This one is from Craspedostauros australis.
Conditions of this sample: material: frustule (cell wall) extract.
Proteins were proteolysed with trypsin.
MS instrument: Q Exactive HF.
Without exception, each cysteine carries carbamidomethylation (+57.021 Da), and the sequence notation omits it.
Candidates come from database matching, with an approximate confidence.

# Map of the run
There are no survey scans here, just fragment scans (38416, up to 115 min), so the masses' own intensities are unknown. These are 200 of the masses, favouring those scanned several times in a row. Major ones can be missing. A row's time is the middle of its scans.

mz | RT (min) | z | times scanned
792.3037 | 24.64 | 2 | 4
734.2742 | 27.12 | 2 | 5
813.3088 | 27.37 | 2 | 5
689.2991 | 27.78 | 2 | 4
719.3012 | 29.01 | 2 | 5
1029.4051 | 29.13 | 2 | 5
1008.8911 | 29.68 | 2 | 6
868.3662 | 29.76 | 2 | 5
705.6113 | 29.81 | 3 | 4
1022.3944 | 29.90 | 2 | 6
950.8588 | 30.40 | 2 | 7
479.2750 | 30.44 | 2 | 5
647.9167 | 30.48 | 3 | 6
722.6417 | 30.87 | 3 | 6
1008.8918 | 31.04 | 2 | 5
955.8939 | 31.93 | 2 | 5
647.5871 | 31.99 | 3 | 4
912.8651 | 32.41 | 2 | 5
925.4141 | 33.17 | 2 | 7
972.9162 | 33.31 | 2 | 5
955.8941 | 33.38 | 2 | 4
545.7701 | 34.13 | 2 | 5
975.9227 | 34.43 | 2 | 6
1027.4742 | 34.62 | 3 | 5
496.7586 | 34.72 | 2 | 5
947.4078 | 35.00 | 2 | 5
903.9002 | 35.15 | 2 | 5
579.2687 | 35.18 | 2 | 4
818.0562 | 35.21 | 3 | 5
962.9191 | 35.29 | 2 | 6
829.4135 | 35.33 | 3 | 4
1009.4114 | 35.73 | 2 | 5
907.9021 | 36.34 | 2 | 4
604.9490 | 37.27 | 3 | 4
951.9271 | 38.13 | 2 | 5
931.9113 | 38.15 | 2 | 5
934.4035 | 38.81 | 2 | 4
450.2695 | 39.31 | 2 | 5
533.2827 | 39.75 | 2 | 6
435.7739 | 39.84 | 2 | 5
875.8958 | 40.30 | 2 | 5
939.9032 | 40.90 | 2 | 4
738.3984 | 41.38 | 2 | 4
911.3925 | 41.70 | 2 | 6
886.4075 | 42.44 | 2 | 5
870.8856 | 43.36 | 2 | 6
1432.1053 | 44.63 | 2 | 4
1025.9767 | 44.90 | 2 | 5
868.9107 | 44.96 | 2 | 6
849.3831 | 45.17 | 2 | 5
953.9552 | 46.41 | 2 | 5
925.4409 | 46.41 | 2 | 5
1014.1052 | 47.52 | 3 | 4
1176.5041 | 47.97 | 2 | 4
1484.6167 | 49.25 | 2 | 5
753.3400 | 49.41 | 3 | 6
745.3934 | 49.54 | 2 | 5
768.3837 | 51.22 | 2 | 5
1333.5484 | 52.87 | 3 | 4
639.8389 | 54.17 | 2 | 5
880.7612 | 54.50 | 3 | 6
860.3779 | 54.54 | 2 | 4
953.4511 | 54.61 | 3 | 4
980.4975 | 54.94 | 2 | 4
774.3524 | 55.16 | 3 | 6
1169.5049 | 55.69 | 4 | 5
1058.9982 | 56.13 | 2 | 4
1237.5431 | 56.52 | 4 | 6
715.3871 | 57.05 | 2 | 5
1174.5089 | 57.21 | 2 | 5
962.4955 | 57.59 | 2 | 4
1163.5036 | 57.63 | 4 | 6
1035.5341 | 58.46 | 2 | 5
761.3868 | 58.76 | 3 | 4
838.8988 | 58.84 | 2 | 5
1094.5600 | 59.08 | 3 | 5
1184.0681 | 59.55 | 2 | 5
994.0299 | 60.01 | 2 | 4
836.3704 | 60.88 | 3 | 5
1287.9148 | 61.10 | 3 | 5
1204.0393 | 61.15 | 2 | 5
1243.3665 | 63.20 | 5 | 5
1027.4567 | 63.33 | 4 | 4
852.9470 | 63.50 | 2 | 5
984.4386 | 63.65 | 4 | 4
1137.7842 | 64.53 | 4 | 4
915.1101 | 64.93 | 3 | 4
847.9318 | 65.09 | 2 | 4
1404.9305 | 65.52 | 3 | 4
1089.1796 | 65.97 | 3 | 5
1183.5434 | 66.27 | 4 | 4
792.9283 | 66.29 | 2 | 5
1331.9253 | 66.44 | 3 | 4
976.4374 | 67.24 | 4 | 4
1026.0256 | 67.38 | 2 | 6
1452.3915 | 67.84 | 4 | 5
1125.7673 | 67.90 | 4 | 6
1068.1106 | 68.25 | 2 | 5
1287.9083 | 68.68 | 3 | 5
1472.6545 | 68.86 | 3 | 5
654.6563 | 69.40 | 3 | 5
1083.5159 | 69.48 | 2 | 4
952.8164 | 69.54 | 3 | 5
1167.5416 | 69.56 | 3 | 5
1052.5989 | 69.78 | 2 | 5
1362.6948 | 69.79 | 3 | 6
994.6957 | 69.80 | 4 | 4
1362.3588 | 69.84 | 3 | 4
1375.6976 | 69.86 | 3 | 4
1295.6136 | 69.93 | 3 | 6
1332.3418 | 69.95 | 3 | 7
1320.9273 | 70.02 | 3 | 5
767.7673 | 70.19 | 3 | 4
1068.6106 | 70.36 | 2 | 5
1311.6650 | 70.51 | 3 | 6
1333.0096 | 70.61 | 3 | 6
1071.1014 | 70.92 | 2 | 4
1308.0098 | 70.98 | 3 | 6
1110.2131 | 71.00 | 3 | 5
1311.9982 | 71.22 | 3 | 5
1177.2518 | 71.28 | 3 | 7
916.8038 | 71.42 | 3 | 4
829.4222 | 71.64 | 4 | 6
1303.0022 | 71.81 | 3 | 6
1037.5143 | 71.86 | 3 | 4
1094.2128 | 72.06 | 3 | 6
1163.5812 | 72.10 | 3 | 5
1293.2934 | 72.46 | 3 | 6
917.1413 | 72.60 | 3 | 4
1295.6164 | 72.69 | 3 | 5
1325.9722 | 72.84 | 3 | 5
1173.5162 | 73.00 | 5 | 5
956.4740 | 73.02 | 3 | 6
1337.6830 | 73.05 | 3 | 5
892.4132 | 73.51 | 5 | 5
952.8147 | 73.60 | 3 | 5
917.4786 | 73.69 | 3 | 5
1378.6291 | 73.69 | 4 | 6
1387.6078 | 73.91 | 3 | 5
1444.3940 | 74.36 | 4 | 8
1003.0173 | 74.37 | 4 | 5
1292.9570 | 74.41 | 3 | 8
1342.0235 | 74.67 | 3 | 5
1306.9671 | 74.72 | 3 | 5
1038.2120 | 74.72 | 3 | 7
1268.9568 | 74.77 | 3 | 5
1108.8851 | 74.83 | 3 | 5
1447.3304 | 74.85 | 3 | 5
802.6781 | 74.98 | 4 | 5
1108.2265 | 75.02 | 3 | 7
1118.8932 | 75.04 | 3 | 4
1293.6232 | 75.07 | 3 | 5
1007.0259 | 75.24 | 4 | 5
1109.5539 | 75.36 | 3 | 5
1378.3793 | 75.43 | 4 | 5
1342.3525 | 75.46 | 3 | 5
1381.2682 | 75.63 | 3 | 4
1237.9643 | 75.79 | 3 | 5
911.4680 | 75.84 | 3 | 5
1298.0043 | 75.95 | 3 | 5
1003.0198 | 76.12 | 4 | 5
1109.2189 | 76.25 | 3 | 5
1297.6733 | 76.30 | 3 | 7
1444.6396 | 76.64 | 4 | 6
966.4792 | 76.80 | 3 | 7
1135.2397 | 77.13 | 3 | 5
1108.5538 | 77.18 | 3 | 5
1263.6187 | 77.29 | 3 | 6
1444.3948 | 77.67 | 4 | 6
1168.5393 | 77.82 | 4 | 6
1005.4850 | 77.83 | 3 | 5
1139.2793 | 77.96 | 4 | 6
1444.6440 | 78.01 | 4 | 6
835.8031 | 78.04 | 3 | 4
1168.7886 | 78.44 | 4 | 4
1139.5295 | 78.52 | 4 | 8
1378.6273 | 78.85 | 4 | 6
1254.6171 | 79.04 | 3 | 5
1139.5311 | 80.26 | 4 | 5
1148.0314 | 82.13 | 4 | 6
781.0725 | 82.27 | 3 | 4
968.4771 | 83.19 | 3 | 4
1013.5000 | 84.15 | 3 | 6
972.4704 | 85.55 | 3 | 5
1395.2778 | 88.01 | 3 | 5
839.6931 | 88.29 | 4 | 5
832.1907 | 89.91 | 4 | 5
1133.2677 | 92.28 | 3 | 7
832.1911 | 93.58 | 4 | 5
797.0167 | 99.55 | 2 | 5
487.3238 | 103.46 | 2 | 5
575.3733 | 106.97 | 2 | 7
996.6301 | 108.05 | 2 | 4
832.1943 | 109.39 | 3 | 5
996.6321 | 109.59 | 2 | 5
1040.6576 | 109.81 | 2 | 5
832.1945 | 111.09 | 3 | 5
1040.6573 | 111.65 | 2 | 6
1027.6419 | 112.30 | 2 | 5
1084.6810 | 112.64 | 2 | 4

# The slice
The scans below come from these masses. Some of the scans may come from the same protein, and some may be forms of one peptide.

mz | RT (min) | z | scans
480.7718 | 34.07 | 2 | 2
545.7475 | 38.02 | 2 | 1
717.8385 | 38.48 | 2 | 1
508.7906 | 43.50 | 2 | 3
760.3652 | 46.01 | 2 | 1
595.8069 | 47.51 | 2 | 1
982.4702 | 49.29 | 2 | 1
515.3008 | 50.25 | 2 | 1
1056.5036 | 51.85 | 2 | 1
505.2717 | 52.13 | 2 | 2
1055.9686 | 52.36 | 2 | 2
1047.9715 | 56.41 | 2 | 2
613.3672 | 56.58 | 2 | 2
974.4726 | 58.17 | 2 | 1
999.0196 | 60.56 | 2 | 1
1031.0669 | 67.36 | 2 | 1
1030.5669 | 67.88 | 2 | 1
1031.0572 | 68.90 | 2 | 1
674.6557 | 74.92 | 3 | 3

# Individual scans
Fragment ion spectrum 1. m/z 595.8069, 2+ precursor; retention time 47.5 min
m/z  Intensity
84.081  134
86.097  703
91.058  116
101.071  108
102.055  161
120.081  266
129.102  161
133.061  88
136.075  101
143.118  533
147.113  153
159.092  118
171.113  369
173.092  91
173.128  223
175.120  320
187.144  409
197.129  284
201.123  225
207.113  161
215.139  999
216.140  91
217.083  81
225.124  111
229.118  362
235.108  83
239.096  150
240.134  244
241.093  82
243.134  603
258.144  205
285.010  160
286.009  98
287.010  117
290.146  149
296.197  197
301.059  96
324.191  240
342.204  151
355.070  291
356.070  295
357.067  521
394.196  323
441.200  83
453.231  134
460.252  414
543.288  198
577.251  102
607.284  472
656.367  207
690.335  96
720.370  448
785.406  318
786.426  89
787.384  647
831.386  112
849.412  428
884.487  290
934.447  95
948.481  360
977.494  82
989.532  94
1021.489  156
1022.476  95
Assignments:
215.139: a2
86.097: imm(L/I)
243.134: b2
607.284: y5
720.370: y6
849.412: y7
460.252: y4
948.481: y8
175.120: y1
884.487: y8-CH4SO
324.191: b3-H2O
543.288: y5-CH4SO
102.055: a1
342.204: b3
290.146: y2
453.231: b4-H2O
225.124: b2-H2O
216.140: a2 13C
Top candidate: ELVEIM(ox)GLDR
P(correct): 0.99
From: phosphoglucomutase (alpha-D-glucose-1,6-bisphosphate-dependent) (CAUS1442_LOCUS5148, A0A7R9WTY5)

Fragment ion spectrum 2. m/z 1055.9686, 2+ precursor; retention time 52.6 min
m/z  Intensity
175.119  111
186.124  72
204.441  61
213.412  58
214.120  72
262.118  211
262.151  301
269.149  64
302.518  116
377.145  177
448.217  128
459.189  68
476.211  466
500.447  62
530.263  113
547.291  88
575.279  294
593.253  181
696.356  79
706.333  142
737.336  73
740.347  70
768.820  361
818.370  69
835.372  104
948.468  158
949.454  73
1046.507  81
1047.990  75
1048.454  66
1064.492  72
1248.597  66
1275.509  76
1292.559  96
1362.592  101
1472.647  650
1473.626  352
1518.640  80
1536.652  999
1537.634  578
Assignments:
1536.652: y13
1472.647: y13-CH4SO
476.211: b4
768.820: y13++
262.151: y2
575.279: b5
262.118: FN internal
593.253: y5
377.145: DFN internal
948.468: y8
706.333: y6
448.217: a4
175.119: y1
835.372: y7
1292.559: y11
547.291: a5
1518.640: y13-H2O
1275.509: y11-NH3
186.124: NV-CO internal
214.120: NV internal
818.370: y14++
459.189: b4-NH3
1048.454: b9
Top candidate: VDFNVPM(ox)NDDLEITDDSR
P(correct): 0.99
From: Phosphoglycerate kinase (CAUS1442_LOCUS5237, A0A7R9ZL45)

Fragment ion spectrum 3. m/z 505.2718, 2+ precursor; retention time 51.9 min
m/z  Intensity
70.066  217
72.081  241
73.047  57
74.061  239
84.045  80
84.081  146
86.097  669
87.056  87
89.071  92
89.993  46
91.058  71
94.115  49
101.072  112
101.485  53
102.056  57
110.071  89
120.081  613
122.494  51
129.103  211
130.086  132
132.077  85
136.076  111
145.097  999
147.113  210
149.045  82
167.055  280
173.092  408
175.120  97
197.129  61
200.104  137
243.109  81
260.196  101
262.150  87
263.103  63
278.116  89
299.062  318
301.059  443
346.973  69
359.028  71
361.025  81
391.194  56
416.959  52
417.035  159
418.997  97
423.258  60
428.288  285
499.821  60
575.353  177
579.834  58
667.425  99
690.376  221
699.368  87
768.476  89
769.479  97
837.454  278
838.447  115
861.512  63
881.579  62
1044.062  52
Assignments:
145.097: a2
86.097: imm(L/I)
120.081: imm(F)
173.092: b2
428.288: y4
837.454: y7
74.061: a1
690.376: y6
70.066: imm(P)
129.103: y1-H2O
147.113: y1
575.353: y5
84.081: imm(K-NH3)
130.086: y1-NH3
260.196: y2
263.103: FD internal
Top candidate: TAFDFPAIK
P(correct): 0.99
From: phosphoglucomutase (alpha-D-glucose-1,6-bisphosphate-dependent) (CAUS1442_LOCUS5148, A0A7R9WTY5)

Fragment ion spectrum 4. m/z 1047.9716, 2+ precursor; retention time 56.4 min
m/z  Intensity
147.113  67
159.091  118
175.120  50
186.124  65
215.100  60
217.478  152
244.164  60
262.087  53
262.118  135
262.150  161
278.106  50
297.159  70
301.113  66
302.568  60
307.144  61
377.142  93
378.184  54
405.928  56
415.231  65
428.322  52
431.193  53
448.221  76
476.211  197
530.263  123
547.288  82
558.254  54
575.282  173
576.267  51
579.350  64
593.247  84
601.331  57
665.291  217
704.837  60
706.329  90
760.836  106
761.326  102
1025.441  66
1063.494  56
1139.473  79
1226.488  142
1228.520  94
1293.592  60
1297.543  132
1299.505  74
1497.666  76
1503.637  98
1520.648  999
Relative to scan 2, the neutral mass is about 15.99 Da lighter. The peaks in common include scan 2's b4, b5, y1, y2, y5 and y6. Shifted by that mass, divided by the ion's charge: that scan's y13 to 1520.648, y13++ to 760.836.
Assignments:
1520.648: y13
476.211: b4
575.282: b5
262.150: y2
262.118: FN internal
760.836: y13++
1503.637: y13-NH3
377.142: DFN internal
706.329: y6
593.247: y5
547.288: a5
448.221: a4
215.100: b2
1063.494: y9
558.254: b5-NH3
175.120: y1
Top candidate: VDFNVPMNDDLEITDDSR
P(correct): 0.90
From: Phosphoglycerate kinase (CAUS1442_LOCUS5237, A0A7R9ZL45)

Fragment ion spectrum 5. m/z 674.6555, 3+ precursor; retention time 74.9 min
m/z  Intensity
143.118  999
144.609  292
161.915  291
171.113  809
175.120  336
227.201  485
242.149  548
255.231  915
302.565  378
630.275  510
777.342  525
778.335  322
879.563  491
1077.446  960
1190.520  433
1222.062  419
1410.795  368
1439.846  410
Assignments:
143.118: a2
1077.446: y9
171.113: b2
242.149: b3
777.342: y6
630.275: y5
1190.520: y10
175.120: y1
Top candidate: GLAGLADAYINDAFGTCHR
P(correct): 0.90
From: Phosphoglycerate kinase (CAUS1442_LOCUS5237, A0A7R9ZL45)

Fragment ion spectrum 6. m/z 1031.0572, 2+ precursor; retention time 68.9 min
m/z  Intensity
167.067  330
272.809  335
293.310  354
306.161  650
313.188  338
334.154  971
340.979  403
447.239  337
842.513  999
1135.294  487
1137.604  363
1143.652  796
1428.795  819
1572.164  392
Assignments:
842.513: y8
334.154: b2
1428.795: y14
1143.652: y11
306.161: a2
447.239: b3
Top candidate: FWIGEN(deam)GLLSTPAVSSIIR
P(correct): 0.45
From: phosphoglucomutase (alpha-D-glucose-1,6-bisphosphate-dependent) (CAUS1442_LOCUS5148, A0A7R9WTY5), if the peptide is right

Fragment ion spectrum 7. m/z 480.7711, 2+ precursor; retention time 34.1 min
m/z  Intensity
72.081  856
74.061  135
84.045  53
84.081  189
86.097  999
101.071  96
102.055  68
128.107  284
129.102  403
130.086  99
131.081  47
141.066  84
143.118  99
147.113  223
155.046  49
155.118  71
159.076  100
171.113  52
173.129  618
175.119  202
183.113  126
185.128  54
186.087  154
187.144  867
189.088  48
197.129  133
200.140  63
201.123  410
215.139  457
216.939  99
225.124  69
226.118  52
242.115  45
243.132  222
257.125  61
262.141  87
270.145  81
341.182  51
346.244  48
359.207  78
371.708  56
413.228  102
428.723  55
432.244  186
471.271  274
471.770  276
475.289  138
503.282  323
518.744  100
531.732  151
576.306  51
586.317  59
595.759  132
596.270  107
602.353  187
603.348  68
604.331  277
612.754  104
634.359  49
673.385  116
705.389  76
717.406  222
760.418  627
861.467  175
Assignments:
86.097: imm(L/I)
72.081: imm(V)
760.418: y8
173.129: a2
201.123: b2
129.102: y1-H2O
503.282: y5
471.770: precursor-H2O++
147.113: y1
84.081: imm(K-NH3)
602.353: y6
432.244: y4
861.467: y9
74.061: imm(T)
183.113: b2-H2O
673.385: y7
159.076: SA internal
130.086: y1-NH3
143.118: AV-CO internal
262.141: y2
141.066: SA-H2O internal
270.145: b3-H2O
586.317: b7
371.708: y8-H2O++
171.113: AV internal
341.182: b4-H2O
189.088: TS internal
131.081: SA-CO internal
Top candidate: VTSAVAGLDK
P(correct): 0.99
From: Phosphoglycerate kinase (CAUS1442_LOCUS5237, A0A7R9ZL45)

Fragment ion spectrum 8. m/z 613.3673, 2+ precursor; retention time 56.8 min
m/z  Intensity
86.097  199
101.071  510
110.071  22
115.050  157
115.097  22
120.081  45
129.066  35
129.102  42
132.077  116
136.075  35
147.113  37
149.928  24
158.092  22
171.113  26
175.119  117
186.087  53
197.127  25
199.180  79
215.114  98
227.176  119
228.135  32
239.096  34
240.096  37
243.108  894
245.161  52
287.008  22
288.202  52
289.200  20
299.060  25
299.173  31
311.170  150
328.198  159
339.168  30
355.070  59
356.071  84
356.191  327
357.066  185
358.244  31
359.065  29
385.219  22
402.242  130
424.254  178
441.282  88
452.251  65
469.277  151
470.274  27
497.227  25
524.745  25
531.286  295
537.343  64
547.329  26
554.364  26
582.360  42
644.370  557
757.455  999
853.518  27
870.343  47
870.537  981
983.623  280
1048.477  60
Assignments:
757.455: y6
870.537: y7
243.108: b3
644.370: y5
101.071: imm(Q)
356.191: b4
531.286: y4
983.623: y8
86.097: imm(L/I)
328.198: a4
115.050: b2
469.277: b5
402.242: y3
227.176: IL internal
175.119: y1
215.114: a3
441.282: a5
199.180: IL-CO internal
452.251: b5-NH3
186.087: GQ internal
288.202: y2
582.360: b6
228.135: NL internal
299.173: GQI internal
339.168: b4-NH3
853.518: y7-NH3
554.364: a6
158.092: y1-NH3
385.219: y3-NH3
Top candidate: GGQILLLENLR
P(correct): 0.99
From: Phosphoglycerate kinase (CAUS1442_LOCUS5237, A0A7R9ZL45)

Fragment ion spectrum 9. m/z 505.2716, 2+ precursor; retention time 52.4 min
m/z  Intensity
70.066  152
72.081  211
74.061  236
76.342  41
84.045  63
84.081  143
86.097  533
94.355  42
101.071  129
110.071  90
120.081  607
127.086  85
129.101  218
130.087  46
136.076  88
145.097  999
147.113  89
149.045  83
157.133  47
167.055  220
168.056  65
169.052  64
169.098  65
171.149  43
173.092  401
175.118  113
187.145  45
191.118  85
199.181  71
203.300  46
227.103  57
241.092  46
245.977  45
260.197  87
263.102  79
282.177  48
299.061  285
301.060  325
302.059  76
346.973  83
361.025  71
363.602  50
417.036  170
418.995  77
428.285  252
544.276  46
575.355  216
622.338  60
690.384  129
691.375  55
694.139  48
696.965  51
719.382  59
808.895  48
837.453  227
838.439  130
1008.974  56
The same precursor as scan 3. Shared peaks include scan 3's b2, y1, y2, y4, y5, y6 and y7.
Assignments:
145.097: a2
120.081: imm(F)
86.097: imm(L/I)
173.092: b2
428.285: y4
74.061: a1
837.453: y7
129.101: y1-H2O
575.355: y5
70.066: imm(P)
84.081: imm(K-NH3)
690.384: y6
147.113: y1
260.197: y2
263.102: FD internal
169.098: PA internal
130.087: y1-NH3
Top candidate: TAFDFPAIK
P(correct): 0.99
From: phosphoglucomutase (alpha-D-glucose-1,6-bisphosphate-dependent) (CAUS1442_LOCUS5148, A0A7R9WTY5)

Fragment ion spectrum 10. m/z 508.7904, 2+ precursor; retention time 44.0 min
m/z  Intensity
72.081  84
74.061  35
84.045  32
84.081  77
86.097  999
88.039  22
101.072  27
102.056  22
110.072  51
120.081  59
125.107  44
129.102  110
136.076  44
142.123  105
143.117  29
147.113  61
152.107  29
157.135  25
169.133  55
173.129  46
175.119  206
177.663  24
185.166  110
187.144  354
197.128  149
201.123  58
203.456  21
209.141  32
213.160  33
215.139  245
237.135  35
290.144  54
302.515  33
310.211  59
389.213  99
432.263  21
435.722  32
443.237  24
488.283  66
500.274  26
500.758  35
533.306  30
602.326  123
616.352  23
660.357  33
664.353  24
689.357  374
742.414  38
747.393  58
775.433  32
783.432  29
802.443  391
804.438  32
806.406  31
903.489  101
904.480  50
Assignments:
86.097: imm(L/I)
802.443: y7
689.357: y6
187.144: a2
215.139: b2
175.119: y1
197.128: b2-H2O
602.326: y5
903.489: y8
389.213: y3
72.081: imm(V)
488.283: y4
310.211: b3-H2O
201.123: LS internal
290.144: y2
173.129: LS-CO internal
74.061: imm(T)
500.274: precursor-NH3++
443.237: y8-H2O++
88.039: imm(D)
Top candidate: LTLSNVVDR
P(correct): 0.99
From: Phosphoglycerate kinase (CAUS1442_LOCUS5237, A0A7R9ZL45)

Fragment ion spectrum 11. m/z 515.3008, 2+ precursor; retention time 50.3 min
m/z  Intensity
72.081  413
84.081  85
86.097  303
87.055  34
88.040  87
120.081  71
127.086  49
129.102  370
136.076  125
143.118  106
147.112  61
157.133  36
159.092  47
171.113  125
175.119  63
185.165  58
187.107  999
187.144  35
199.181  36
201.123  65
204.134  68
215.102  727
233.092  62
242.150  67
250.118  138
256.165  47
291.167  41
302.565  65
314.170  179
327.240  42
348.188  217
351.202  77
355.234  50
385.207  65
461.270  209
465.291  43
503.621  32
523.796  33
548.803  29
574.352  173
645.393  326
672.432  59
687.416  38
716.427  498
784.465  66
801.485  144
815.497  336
Assignments:
187.107: a2
215.102: b2
716.427: y8
72.081: imm(V)
129.102: y1-H2O
815.497: y9
645.393: y7
86.097: imm(L/I)
348.188: y4
461.270: y5
314.170: b3
574.352: y6
171.113: VA internal
143.118: VA-CO internal
88.040: a1
84.081: imm(K-NH3)
242.150: VAA internal
385.207: b4
147.112: y1
355.234: VAAI internal
256.165: AAI internal
291.167: y3
Top candidate: DVVAAIIGGSK
P(correct): 0.99
From: Phosphoglycerate kinase (CAUS1442_LOCUS5237, A0A7R9ZL45)

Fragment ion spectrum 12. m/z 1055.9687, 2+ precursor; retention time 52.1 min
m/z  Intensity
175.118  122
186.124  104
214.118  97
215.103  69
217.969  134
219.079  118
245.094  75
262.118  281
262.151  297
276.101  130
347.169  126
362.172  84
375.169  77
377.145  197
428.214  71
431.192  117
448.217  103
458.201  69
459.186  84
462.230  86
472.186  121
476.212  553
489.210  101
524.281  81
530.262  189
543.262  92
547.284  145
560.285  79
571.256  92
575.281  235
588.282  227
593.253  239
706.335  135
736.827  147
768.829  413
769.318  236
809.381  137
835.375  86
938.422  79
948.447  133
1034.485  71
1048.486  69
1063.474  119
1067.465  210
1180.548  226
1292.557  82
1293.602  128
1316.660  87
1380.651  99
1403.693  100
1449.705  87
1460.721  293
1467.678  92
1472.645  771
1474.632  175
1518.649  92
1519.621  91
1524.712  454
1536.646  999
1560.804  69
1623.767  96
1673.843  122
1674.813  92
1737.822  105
Same precursor as scan 2. Recurring here: scan 2's y1, y2, y5, y6, y7, y11, y13 and y13++.
Assignments:
1536.646: y13
1472.645: y13-CH4SO
476.212: b4
768.829: y13++
262.151: y2
593.253: y5
575.281: b5
377.145: DFN internal
736.827: y13-CH4SO++
547.284: a5
706.335: y6
175.118: y1
1063.474: y9
448.217: a4
1519.621: y13-NH3
835.375: y7
362.172: b3
459.186: b4-NH3
1292.557: y11
215.103: b2
458.201: b4-H2O
Top candidate: VDFNVPM(ox)NDDLEITDDSR
P(correct): 0.99
From: Phosphoglycerate kinase (CAUS1442_LOCUS5237, A0A7R9ZL45)

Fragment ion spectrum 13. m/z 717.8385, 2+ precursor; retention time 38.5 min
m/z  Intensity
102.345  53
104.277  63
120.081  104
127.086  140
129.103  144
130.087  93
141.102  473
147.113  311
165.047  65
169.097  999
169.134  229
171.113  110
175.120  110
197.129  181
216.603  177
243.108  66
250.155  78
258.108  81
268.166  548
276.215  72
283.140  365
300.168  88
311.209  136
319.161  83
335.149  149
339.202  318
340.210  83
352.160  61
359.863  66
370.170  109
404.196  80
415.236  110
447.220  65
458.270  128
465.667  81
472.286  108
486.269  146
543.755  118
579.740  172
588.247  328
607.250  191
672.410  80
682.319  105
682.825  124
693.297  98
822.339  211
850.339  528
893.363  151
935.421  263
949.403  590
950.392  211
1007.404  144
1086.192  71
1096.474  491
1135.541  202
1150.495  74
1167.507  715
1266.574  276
Assignments:
169.097: b2
1167.507: y10
949.403: y8
268.166: b3
850.339: y7
1096.474: y9
141.102: a2
339.202: b4
147.113: y1
1266.574: y11
169.134: PV-CO internal
607.250: y5
197.129: PV internal
486.269: b5
129.103: y1-H2O
311.209: a4
682.825: y12++ 13C
171.113: VA internal
415.236: PVAF internal
682.319: y12++
120.081: imm(F)
130.087: y1-NH3
319.161: y3
250.155: b3-H2O
447.220: y4
Top candidate: APVAFVNECQGDK
P(correct): 0.99
From: Phosphoglycerate kinase (CAUS1442_LOCUS5237, A0A7R9ZL45)

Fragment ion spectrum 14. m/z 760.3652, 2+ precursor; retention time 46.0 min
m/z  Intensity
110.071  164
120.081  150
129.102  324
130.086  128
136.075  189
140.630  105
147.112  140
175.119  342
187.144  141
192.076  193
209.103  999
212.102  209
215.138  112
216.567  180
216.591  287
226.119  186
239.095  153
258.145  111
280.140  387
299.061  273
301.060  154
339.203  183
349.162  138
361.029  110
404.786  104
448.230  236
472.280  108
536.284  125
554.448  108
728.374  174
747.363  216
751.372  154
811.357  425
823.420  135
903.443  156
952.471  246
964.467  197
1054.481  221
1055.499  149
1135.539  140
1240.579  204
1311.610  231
Assignments:
209.103: b2
811.357: y7
280.140: b3
129.102: y1-H2O
448.230: b5-H2O
1311.610: y13
1054.481: y10
747.363: y7-CH4SO
1240.579: y12
110.071: imm(H)
120.081: imm(F)
147.112: y1
1135.539: y11-H2O
349.162: b4-H2O
130.086: y1-NH3
258.145: ASV internal
Top candidate: AHASVSGVPSFM(ox)DAK
P(correct): 0.90
From: Phosphoglycerate kinase (CAUS1442_LOCUS5237, A0A7R9ZL45)

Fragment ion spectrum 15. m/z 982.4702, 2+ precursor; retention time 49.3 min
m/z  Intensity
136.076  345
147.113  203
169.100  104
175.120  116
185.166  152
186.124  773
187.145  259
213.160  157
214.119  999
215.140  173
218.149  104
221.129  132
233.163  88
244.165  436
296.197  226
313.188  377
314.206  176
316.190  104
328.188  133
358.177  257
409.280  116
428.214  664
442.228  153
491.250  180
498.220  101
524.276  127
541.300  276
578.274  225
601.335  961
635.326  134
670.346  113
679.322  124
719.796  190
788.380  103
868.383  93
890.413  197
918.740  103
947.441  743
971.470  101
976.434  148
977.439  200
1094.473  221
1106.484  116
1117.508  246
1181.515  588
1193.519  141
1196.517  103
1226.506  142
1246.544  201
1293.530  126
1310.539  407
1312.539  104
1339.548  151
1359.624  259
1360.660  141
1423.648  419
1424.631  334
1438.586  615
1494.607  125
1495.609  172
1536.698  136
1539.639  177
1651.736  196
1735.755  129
Assignments:
214.119: b2
186.124: a2
947.441: y10
428.214: b4
1181.515: y12
1423.648: y14
1310.539: y13
313.188: b3
541.300: b5
1117.508: y12-CH4SO
578.274: y6
1094.473: y11
147.113: y1
890.413: y9
1651.736: y16
491.250: y5
1536.698: y15
328.188: VDI internal
524.276: b5-NH3
1293.530: y13-NH3
679.322: y7
218.149: y2
Top candidate: NVVDILESM(ox)GPNTSGTDAK
P(correct): 0.99
From: Phosphoglycerate kinase (CAUS1442_LOCUS5237, A0A7R9ZL45)

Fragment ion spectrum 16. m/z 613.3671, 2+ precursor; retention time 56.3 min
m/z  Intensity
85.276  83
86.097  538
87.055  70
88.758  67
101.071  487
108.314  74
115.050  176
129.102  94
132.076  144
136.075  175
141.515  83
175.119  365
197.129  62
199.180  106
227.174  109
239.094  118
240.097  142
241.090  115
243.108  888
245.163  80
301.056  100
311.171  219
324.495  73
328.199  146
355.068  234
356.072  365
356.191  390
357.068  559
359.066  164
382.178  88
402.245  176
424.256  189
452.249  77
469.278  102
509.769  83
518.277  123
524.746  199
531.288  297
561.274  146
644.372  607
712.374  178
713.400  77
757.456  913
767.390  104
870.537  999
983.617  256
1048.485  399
The same precursor as scan 8. Recurring here: that scan's b5, y1, y3, y4, y5, y6, y7 and y8.
Assignments:
870.537: y7
757.456: y6
243.108: b3
644.372: y5
86.097: imm(L/I)
101.071: imm(Q)
356.191: b4
175.119: y1
531.288: y4
983.617: y8
402.245: y3
115.050: b2
328.199: a4
227.174: IL internal
199.180: IL-CO internal
469.278: b5
452.249: b5-NH3
87.055: a2
Top candidate: GGQILLLENLR
P(correct): 0.99
From: Phosphoglycerate kinase (CAUS1442_LOCUS5237, A0A7R9ZL45)

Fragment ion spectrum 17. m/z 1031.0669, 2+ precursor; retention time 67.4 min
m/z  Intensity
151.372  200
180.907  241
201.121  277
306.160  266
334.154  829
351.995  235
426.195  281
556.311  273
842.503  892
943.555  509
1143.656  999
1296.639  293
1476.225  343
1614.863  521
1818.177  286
Assignments:
1143.656: y11
842.503: y8
334.154: b2
943.555: y9
306.160: a2
Top candidate: FWIGENGLLSTPAVSSIIR with an M+1 precursor
P(correct): 0.35
Other candidates: FWIGEN(deam)GLLSTPAVSSIIR (confidence 0.25)
From: phosphoglucomutase (alpha-D-glucose-1,6-bisphosphate-dependent) (CAUS1442_LOCUS5148, A0A7R9WTY5), if the peptide is right

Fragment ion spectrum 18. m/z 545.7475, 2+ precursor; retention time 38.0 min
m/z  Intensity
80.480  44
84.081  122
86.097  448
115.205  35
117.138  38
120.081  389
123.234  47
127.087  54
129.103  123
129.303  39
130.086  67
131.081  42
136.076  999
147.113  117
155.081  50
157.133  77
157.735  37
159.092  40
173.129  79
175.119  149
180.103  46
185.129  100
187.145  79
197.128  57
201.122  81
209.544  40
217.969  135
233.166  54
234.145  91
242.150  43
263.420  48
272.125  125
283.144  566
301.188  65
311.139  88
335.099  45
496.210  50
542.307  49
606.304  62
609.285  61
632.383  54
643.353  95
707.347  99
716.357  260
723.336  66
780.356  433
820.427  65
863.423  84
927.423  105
Assignments:
136.076: imm(Y)
283.144: a2
86.097: imm(L/I)
780.356: y7
120.081: imm(F)
716.357: y7-CH4SO
129.103: y1-H2O
84.081: imm(K-NH3)
147.113: y1
927.423: y8
234.145: y2
311.139: b2
863.423: y8-CH4SO
130.086: y1-NH3
723.336: y6
496.210: y4
Top candidate: YFGNLM(ox)DSK
P(correct): 0.99
From: phosphoglucomutase (alpha-D-glucose-1,6-bisphosphate-dependent) (CAUS1442_LOCUS5148, A0A7R9WTY5)

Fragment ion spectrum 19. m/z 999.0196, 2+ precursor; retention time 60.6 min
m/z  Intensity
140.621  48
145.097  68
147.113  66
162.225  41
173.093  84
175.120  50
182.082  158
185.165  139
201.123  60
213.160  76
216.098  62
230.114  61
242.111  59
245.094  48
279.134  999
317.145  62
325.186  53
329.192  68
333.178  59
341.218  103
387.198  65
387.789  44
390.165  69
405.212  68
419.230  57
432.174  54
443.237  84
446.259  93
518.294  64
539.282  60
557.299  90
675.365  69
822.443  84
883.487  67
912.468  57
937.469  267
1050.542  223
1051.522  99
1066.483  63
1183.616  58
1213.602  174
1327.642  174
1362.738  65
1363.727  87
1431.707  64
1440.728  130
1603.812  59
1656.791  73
Assignments:
937.469: y8
1050.542: y9
1327.642: y11
1213.602: y10
185.165: a2
1440.728: y12
341.218: b3
446.259: y4
557.299: b5
822.443: y7
213.160: b2
1656.791: y14
675.365: y6
147.113: y1
539.282: b5-H2O
333.178: y3
Top candidate: LVQSELNYLDFTQLGEK
P(correct): 0.99
From: Phosphoglycerate kinase (CAUS1442_LOCUS5237, A0A7R9ZL45)

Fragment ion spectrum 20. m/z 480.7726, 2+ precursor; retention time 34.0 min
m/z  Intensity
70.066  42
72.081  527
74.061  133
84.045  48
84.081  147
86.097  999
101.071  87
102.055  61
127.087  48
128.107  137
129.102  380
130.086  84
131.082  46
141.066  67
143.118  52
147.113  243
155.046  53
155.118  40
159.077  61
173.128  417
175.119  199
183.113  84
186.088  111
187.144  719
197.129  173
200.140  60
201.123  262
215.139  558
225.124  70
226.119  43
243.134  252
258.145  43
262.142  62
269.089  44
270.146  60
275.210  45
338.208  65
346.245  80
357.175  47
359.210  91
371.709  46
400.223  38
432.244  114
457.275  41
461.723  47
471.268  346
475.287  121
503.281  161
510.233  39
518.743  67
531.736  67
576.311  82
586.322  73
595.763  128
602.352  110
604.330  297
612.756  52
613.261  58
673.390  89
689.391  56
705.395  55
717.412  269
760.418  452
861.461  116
The same precursor as scan 7 and at about the same time. Shared peaks include scan 7's y1, y2, y4, y5, y6, y7, y8 and y9.
Assignments:
86.097: imm(L/I)
72.081: imm(V)
760.418: y8
173.128: a2
129.102: y1-H2O
201.123: b2
147.113: y1
503.281: y5
84.081: imm(K-NH3)
74.061: imm(T)
861.461: y9
432.244: y4
602.352: y6
673.390: y7
183.113: b2-H2O
130.086: y1-NH3
586.322: b7
141.066: SA-H2O internal
262.142: y2
159.077: SA internal
270.146: b3-H2O
357.175: AGLD internal
371.709: y8-H2O++
131.082: SA-CO internal
258.145: SAV internal
Top candidate: VTSAVAGLDK
P(correct): 0.99
From: Phosphoglycerate kinase (CAUS1442_LOCUS5237, A0A7R9ZL45)

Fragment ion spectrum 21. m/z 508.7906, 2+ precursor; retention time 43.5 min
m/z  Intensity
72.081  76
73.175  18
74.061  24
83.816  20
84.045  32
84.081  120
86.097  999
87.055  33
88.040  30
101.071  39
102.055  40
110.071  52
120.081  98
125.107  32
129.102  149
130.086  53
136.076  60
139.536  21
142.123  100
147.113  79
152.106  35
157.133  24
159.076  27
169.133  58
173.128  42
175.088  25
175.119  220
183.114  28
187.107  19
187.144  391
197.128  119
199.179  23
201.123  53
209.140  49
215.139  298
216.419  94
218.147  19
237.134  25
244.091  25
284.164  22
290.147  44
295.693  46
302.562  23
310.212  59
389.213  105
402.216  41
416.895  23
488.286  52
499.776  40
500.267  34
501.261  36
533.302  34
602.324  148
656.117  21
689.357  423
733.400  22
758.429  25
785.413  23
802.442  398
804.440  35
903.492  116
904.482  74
Same precursor as scan 10. The peaks in common include that scan's y1, y2, y3, y4, y5, y6, y7 and y8.
Assignments:
86.097: imm(L/I)
689.357: y6
802.442: y7
187.144: a2
215.139: b2
175.119: y1
602.324: y5
197.128: b2-H2O
903.492: y8
389.213: y3
72.081: imm(V)
310.212: b3-H2O
201.123: LS internal
488.286: y4
290.147: y2
173.128: LS-CO internal
87.055: imm(N)
88.040: imm(D)
183.114: LS-H2O internal
74.061: imm(T)
785.413: y7-NH3
Top candidate: LTLSNVVDR
P(correct): 0.99
From: Phosphoglycerate kinase (CAUS1442_LOCUS5237, A0A7R9ZL45)

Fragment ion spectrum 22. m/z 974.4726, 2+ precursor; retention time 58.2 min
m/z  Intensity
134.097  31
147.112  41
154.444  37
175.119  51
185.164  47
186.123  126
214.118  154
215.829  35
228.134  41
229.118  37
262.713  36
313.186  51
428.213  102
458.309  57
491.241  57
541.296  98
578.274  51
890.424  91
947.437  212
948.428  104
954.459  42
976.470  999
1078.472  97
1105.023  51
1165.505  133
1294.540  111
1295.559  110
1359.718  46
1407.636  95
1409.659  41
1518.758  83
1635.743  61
Compared with scan 15, this peptide measures about 16.00 Da lighter. The peaks in common include that scan's b3, b4, b5, y1, y5, y6, y9 and y10. Shifted by that mass: that scan's y11 to 1078.472, y12 to 1165.505, y13 to 1294.540, y14 to 1407.636, y16 to 1635.743.
Assignments:
947.437: y10
214.118: b2
1165.505: y12
186.123: a2
1294.540: y13
428.213: b4
541.296: b5
1078.472: y11
1407.636: y14
890.424: y9
1635.743: y16
491.241: y5
578.274: y6
313.186: b3
147.112: y1
229.118: DI internal
Top candidate: NVVDILESMGPNTSGTDAK
P(correct): 0.99
From: Phosphoglycerate kinase (CAUS1442_LOCUS5237, A0A7R9ZL45)

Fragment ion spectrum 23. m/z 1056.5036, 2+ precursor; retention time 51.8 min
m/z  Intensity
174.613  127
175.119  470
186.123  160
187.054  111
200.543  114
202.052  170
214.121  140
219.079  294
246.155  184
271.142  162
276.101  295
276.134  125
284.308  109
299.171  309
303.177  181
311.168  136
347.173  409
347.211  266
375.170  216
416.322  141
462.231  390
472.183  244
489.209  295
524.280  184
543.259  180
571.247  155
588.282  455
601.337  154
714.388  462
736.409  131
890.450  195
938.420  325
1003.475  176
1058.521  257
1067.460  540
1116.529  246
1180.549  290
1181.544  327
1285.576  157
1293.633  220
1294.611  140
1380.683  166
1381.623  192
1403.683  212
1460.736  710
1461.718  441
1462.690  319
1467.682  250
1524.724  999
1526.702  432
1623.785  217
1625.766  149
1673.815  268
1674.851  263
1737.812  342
Assignments:
1524.724: y14
1067.460: y9
175.119: y1
588.282: b6
347.173: a4
462.231: y4
1737.812: y16
1181.544: y10 13C
938.420: y8
489.209: b5
276.101: b3
219.079: b2
1180.549: y10
347.211: y3
1467.682: y13
472.183: b5-NH3
1293.633: y11
1623.785: y15
375.170: b4
246.155: y2
524.280: b6-CH4SO
1380.683: y12
271.142: GVN internal
571.247: b6-NH3
311.168: b4-CH4SO
Top candidate: AM(ox)GVNVGSSLLEESM(ox)IDTAR
P(correct): 0.99
From: Phosphoglycerate kinase (CAUS1442_LOCUS5237, A0A7R9ZL45)

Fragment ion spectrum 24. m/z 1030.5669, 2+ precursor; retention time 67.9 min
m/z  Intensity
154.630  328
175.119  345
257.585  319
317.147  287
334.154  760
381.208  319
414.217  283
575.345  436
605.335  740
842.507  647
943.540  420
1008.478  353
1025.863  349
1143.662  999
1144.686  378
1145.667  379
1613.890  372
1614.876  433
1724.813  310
Assignments:
1143.662: y11
334.154: b2
842.507: y8
575.345: y5
943.540: y9
1613.890: y16
175.119: y1
Top candidate: FWIGENGLLSTPAVSSIIR
P(correct): 0.90
From: phosphoglucomutase (alpha-D-glucose-1,6-bisphosphate-dependent) (CAUS1442_LOCUS5148, A0A7R9WTY5)

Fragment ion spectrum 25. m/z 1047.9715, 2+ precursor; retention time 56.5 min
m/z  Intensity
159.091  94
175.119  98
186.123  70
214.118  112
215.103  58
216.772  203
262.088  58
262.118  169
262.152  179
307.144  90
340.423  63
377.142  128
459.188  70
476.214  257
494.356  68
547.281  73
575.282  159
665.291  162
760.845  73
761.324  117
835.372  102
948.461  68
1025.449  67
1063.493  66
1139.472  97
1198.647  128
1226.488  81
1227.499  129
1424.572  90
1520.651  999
Same precursor as scan 4 and at about the same time. Recurring here: scan 4's b2, b4, b5, y1, y2, y9 and y13.
Assignments:
1520.651: y13
476.214: b4
262.152: y2
262.118: FN internal
575.282: b5
214.118: NV internal
835.372: y7
175.119: y1
186.123: NV-CO internal
459.188: b4-NH3
948.461: y8
1063.493: y9
215.103: b2
Top candidate: VDFNVPMNDDLEITDDSR
P(correct): 0.90
From: Phosphoglycerate kinase (CAUS1442_LOCUS5237, A0A7R9ZL45)

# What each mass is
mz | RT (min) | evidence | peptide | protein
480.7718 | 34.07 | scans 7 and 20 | VTSAVAGLDK | Phosphoglycerate kinase (A0A7R9ZL45)
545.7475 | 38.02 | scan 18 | YFGNLM(ox)DSK | phosphoglucomutase (alpha-D-glucose-1,6-bisphosphate-dependent) (A0A7R9WTY5)
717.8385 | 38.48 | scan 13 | APVAFVNECQGDK | Phosphoglycerate kinase (A0A7R9ZL45)
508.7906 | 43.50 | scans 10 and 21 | LTLSNVVDR | Phosphoglycerate kinase (A0A7R9ZL45)
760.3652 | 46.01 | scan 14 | AHASVSGVPSFM(ox)DAK | Phosphoglycerate kinase (A0A7R9ZL45)
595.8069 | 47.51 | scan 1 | ELVEIM(ox)GLDR | phosphoglucomutase (alpha-D-glucose-1,6-bisphosphate-dependent) (A0A7R9WTY5)
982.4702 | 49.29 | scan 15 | NVVDILESM(ox)GPNTSGTDAK | Phosphoglycerate kinase (A0A7R9ZL45)
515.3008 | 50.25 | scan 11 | DVVAAIIGGSK | Phosphoglycerate kinase (A0A7R9ZL45)
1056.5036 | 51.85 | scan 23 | AM(ox)GVNVGSSLLEESM(ox)IDTAR | Phosphoglycerate kinase (A0A7R9ZL45)
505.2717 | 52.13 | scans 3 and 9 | TAFDFPAIK | phosphoglucomutase (alpha-D-glucose-1,6-bisphosphate-dependent) (A0A7R9WTY5)
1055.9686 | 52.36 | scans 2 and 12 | VDFNVPM(ox)NDDLEITDDSR | Phosphoglycerate kinase (A0A7R9ZL45)
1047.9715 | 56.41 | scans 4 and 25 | VDFNVPMNDDLEITDDSR | Phosphoglycerate kinase (A0A7R9ZL45)
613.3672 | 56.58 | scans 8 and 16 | GGQILLLENLR | Phosphoglycerate kinase (A0A7R9ZL45)
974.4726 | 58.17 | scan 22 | NVVDILESMGPNTSGTDAK | Phosphoglycerate kinase (A0A7R9ZL45)
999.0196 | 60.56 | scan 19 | LVQSELNYLDFTQLGEK | Phosphoglycerate kinase (A0A7R9ZL45)
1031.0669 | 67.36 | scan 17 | FWIGENGLLSTPAVSSIIR with an M+1 precursor (only a guess) | phosphoglucomutase (alpha-D-glucose-1,6-bisphosphate-dependent) (A0A7R9WTY5), if the peptide is right
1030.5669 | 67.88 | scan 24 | FWIGENGLLSTPAVSSIIR | phosphoglucomutase (alpha-D-glucose-1,6-bisphosphate-dependent) (A0A7R9WTY5)
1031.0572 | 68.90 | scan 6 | FWIGEN(deam)GLLSTPAVSSIIR (only a guess) | phosphoglucomutase (alpha-D-glucose-1,6-bisphosphate-dependent) (A0A7R9WTY5), if the peptide is right
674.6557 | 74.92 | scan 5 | GLAGLADAYINDAFGTCHR | Phosphoglycerate kinase (A0A7R9ZL45)

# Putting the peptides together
- Scans 1, 3, 9, 18 and 24: 4 peptides of phosphoglucomutase (alpha-D-glucose-1,6-bisphosphate-dependent) (CAUS1442_LOCUS5148, A0A7R9WTY5). These scans cover residues 12-30, 133-141, 202-211 and 304-312 of its 512 residues. Scans 6 and 17 may belong here too.
- Scans 2, 4, 5, 7, 8, 10, 11, 12, 13, 14, 15, 16, 19, 20, 21, 22, 23 and 25: 11 peptides of Phosphoglycerate kinase (CAUS1442_LOCUS5237, A0A7R9ZL45). These scans cover residues 28-46, 52-69, 113-121, 128-150, 152-162, 177-210, 217-244 and 275-294 of its 337 residues.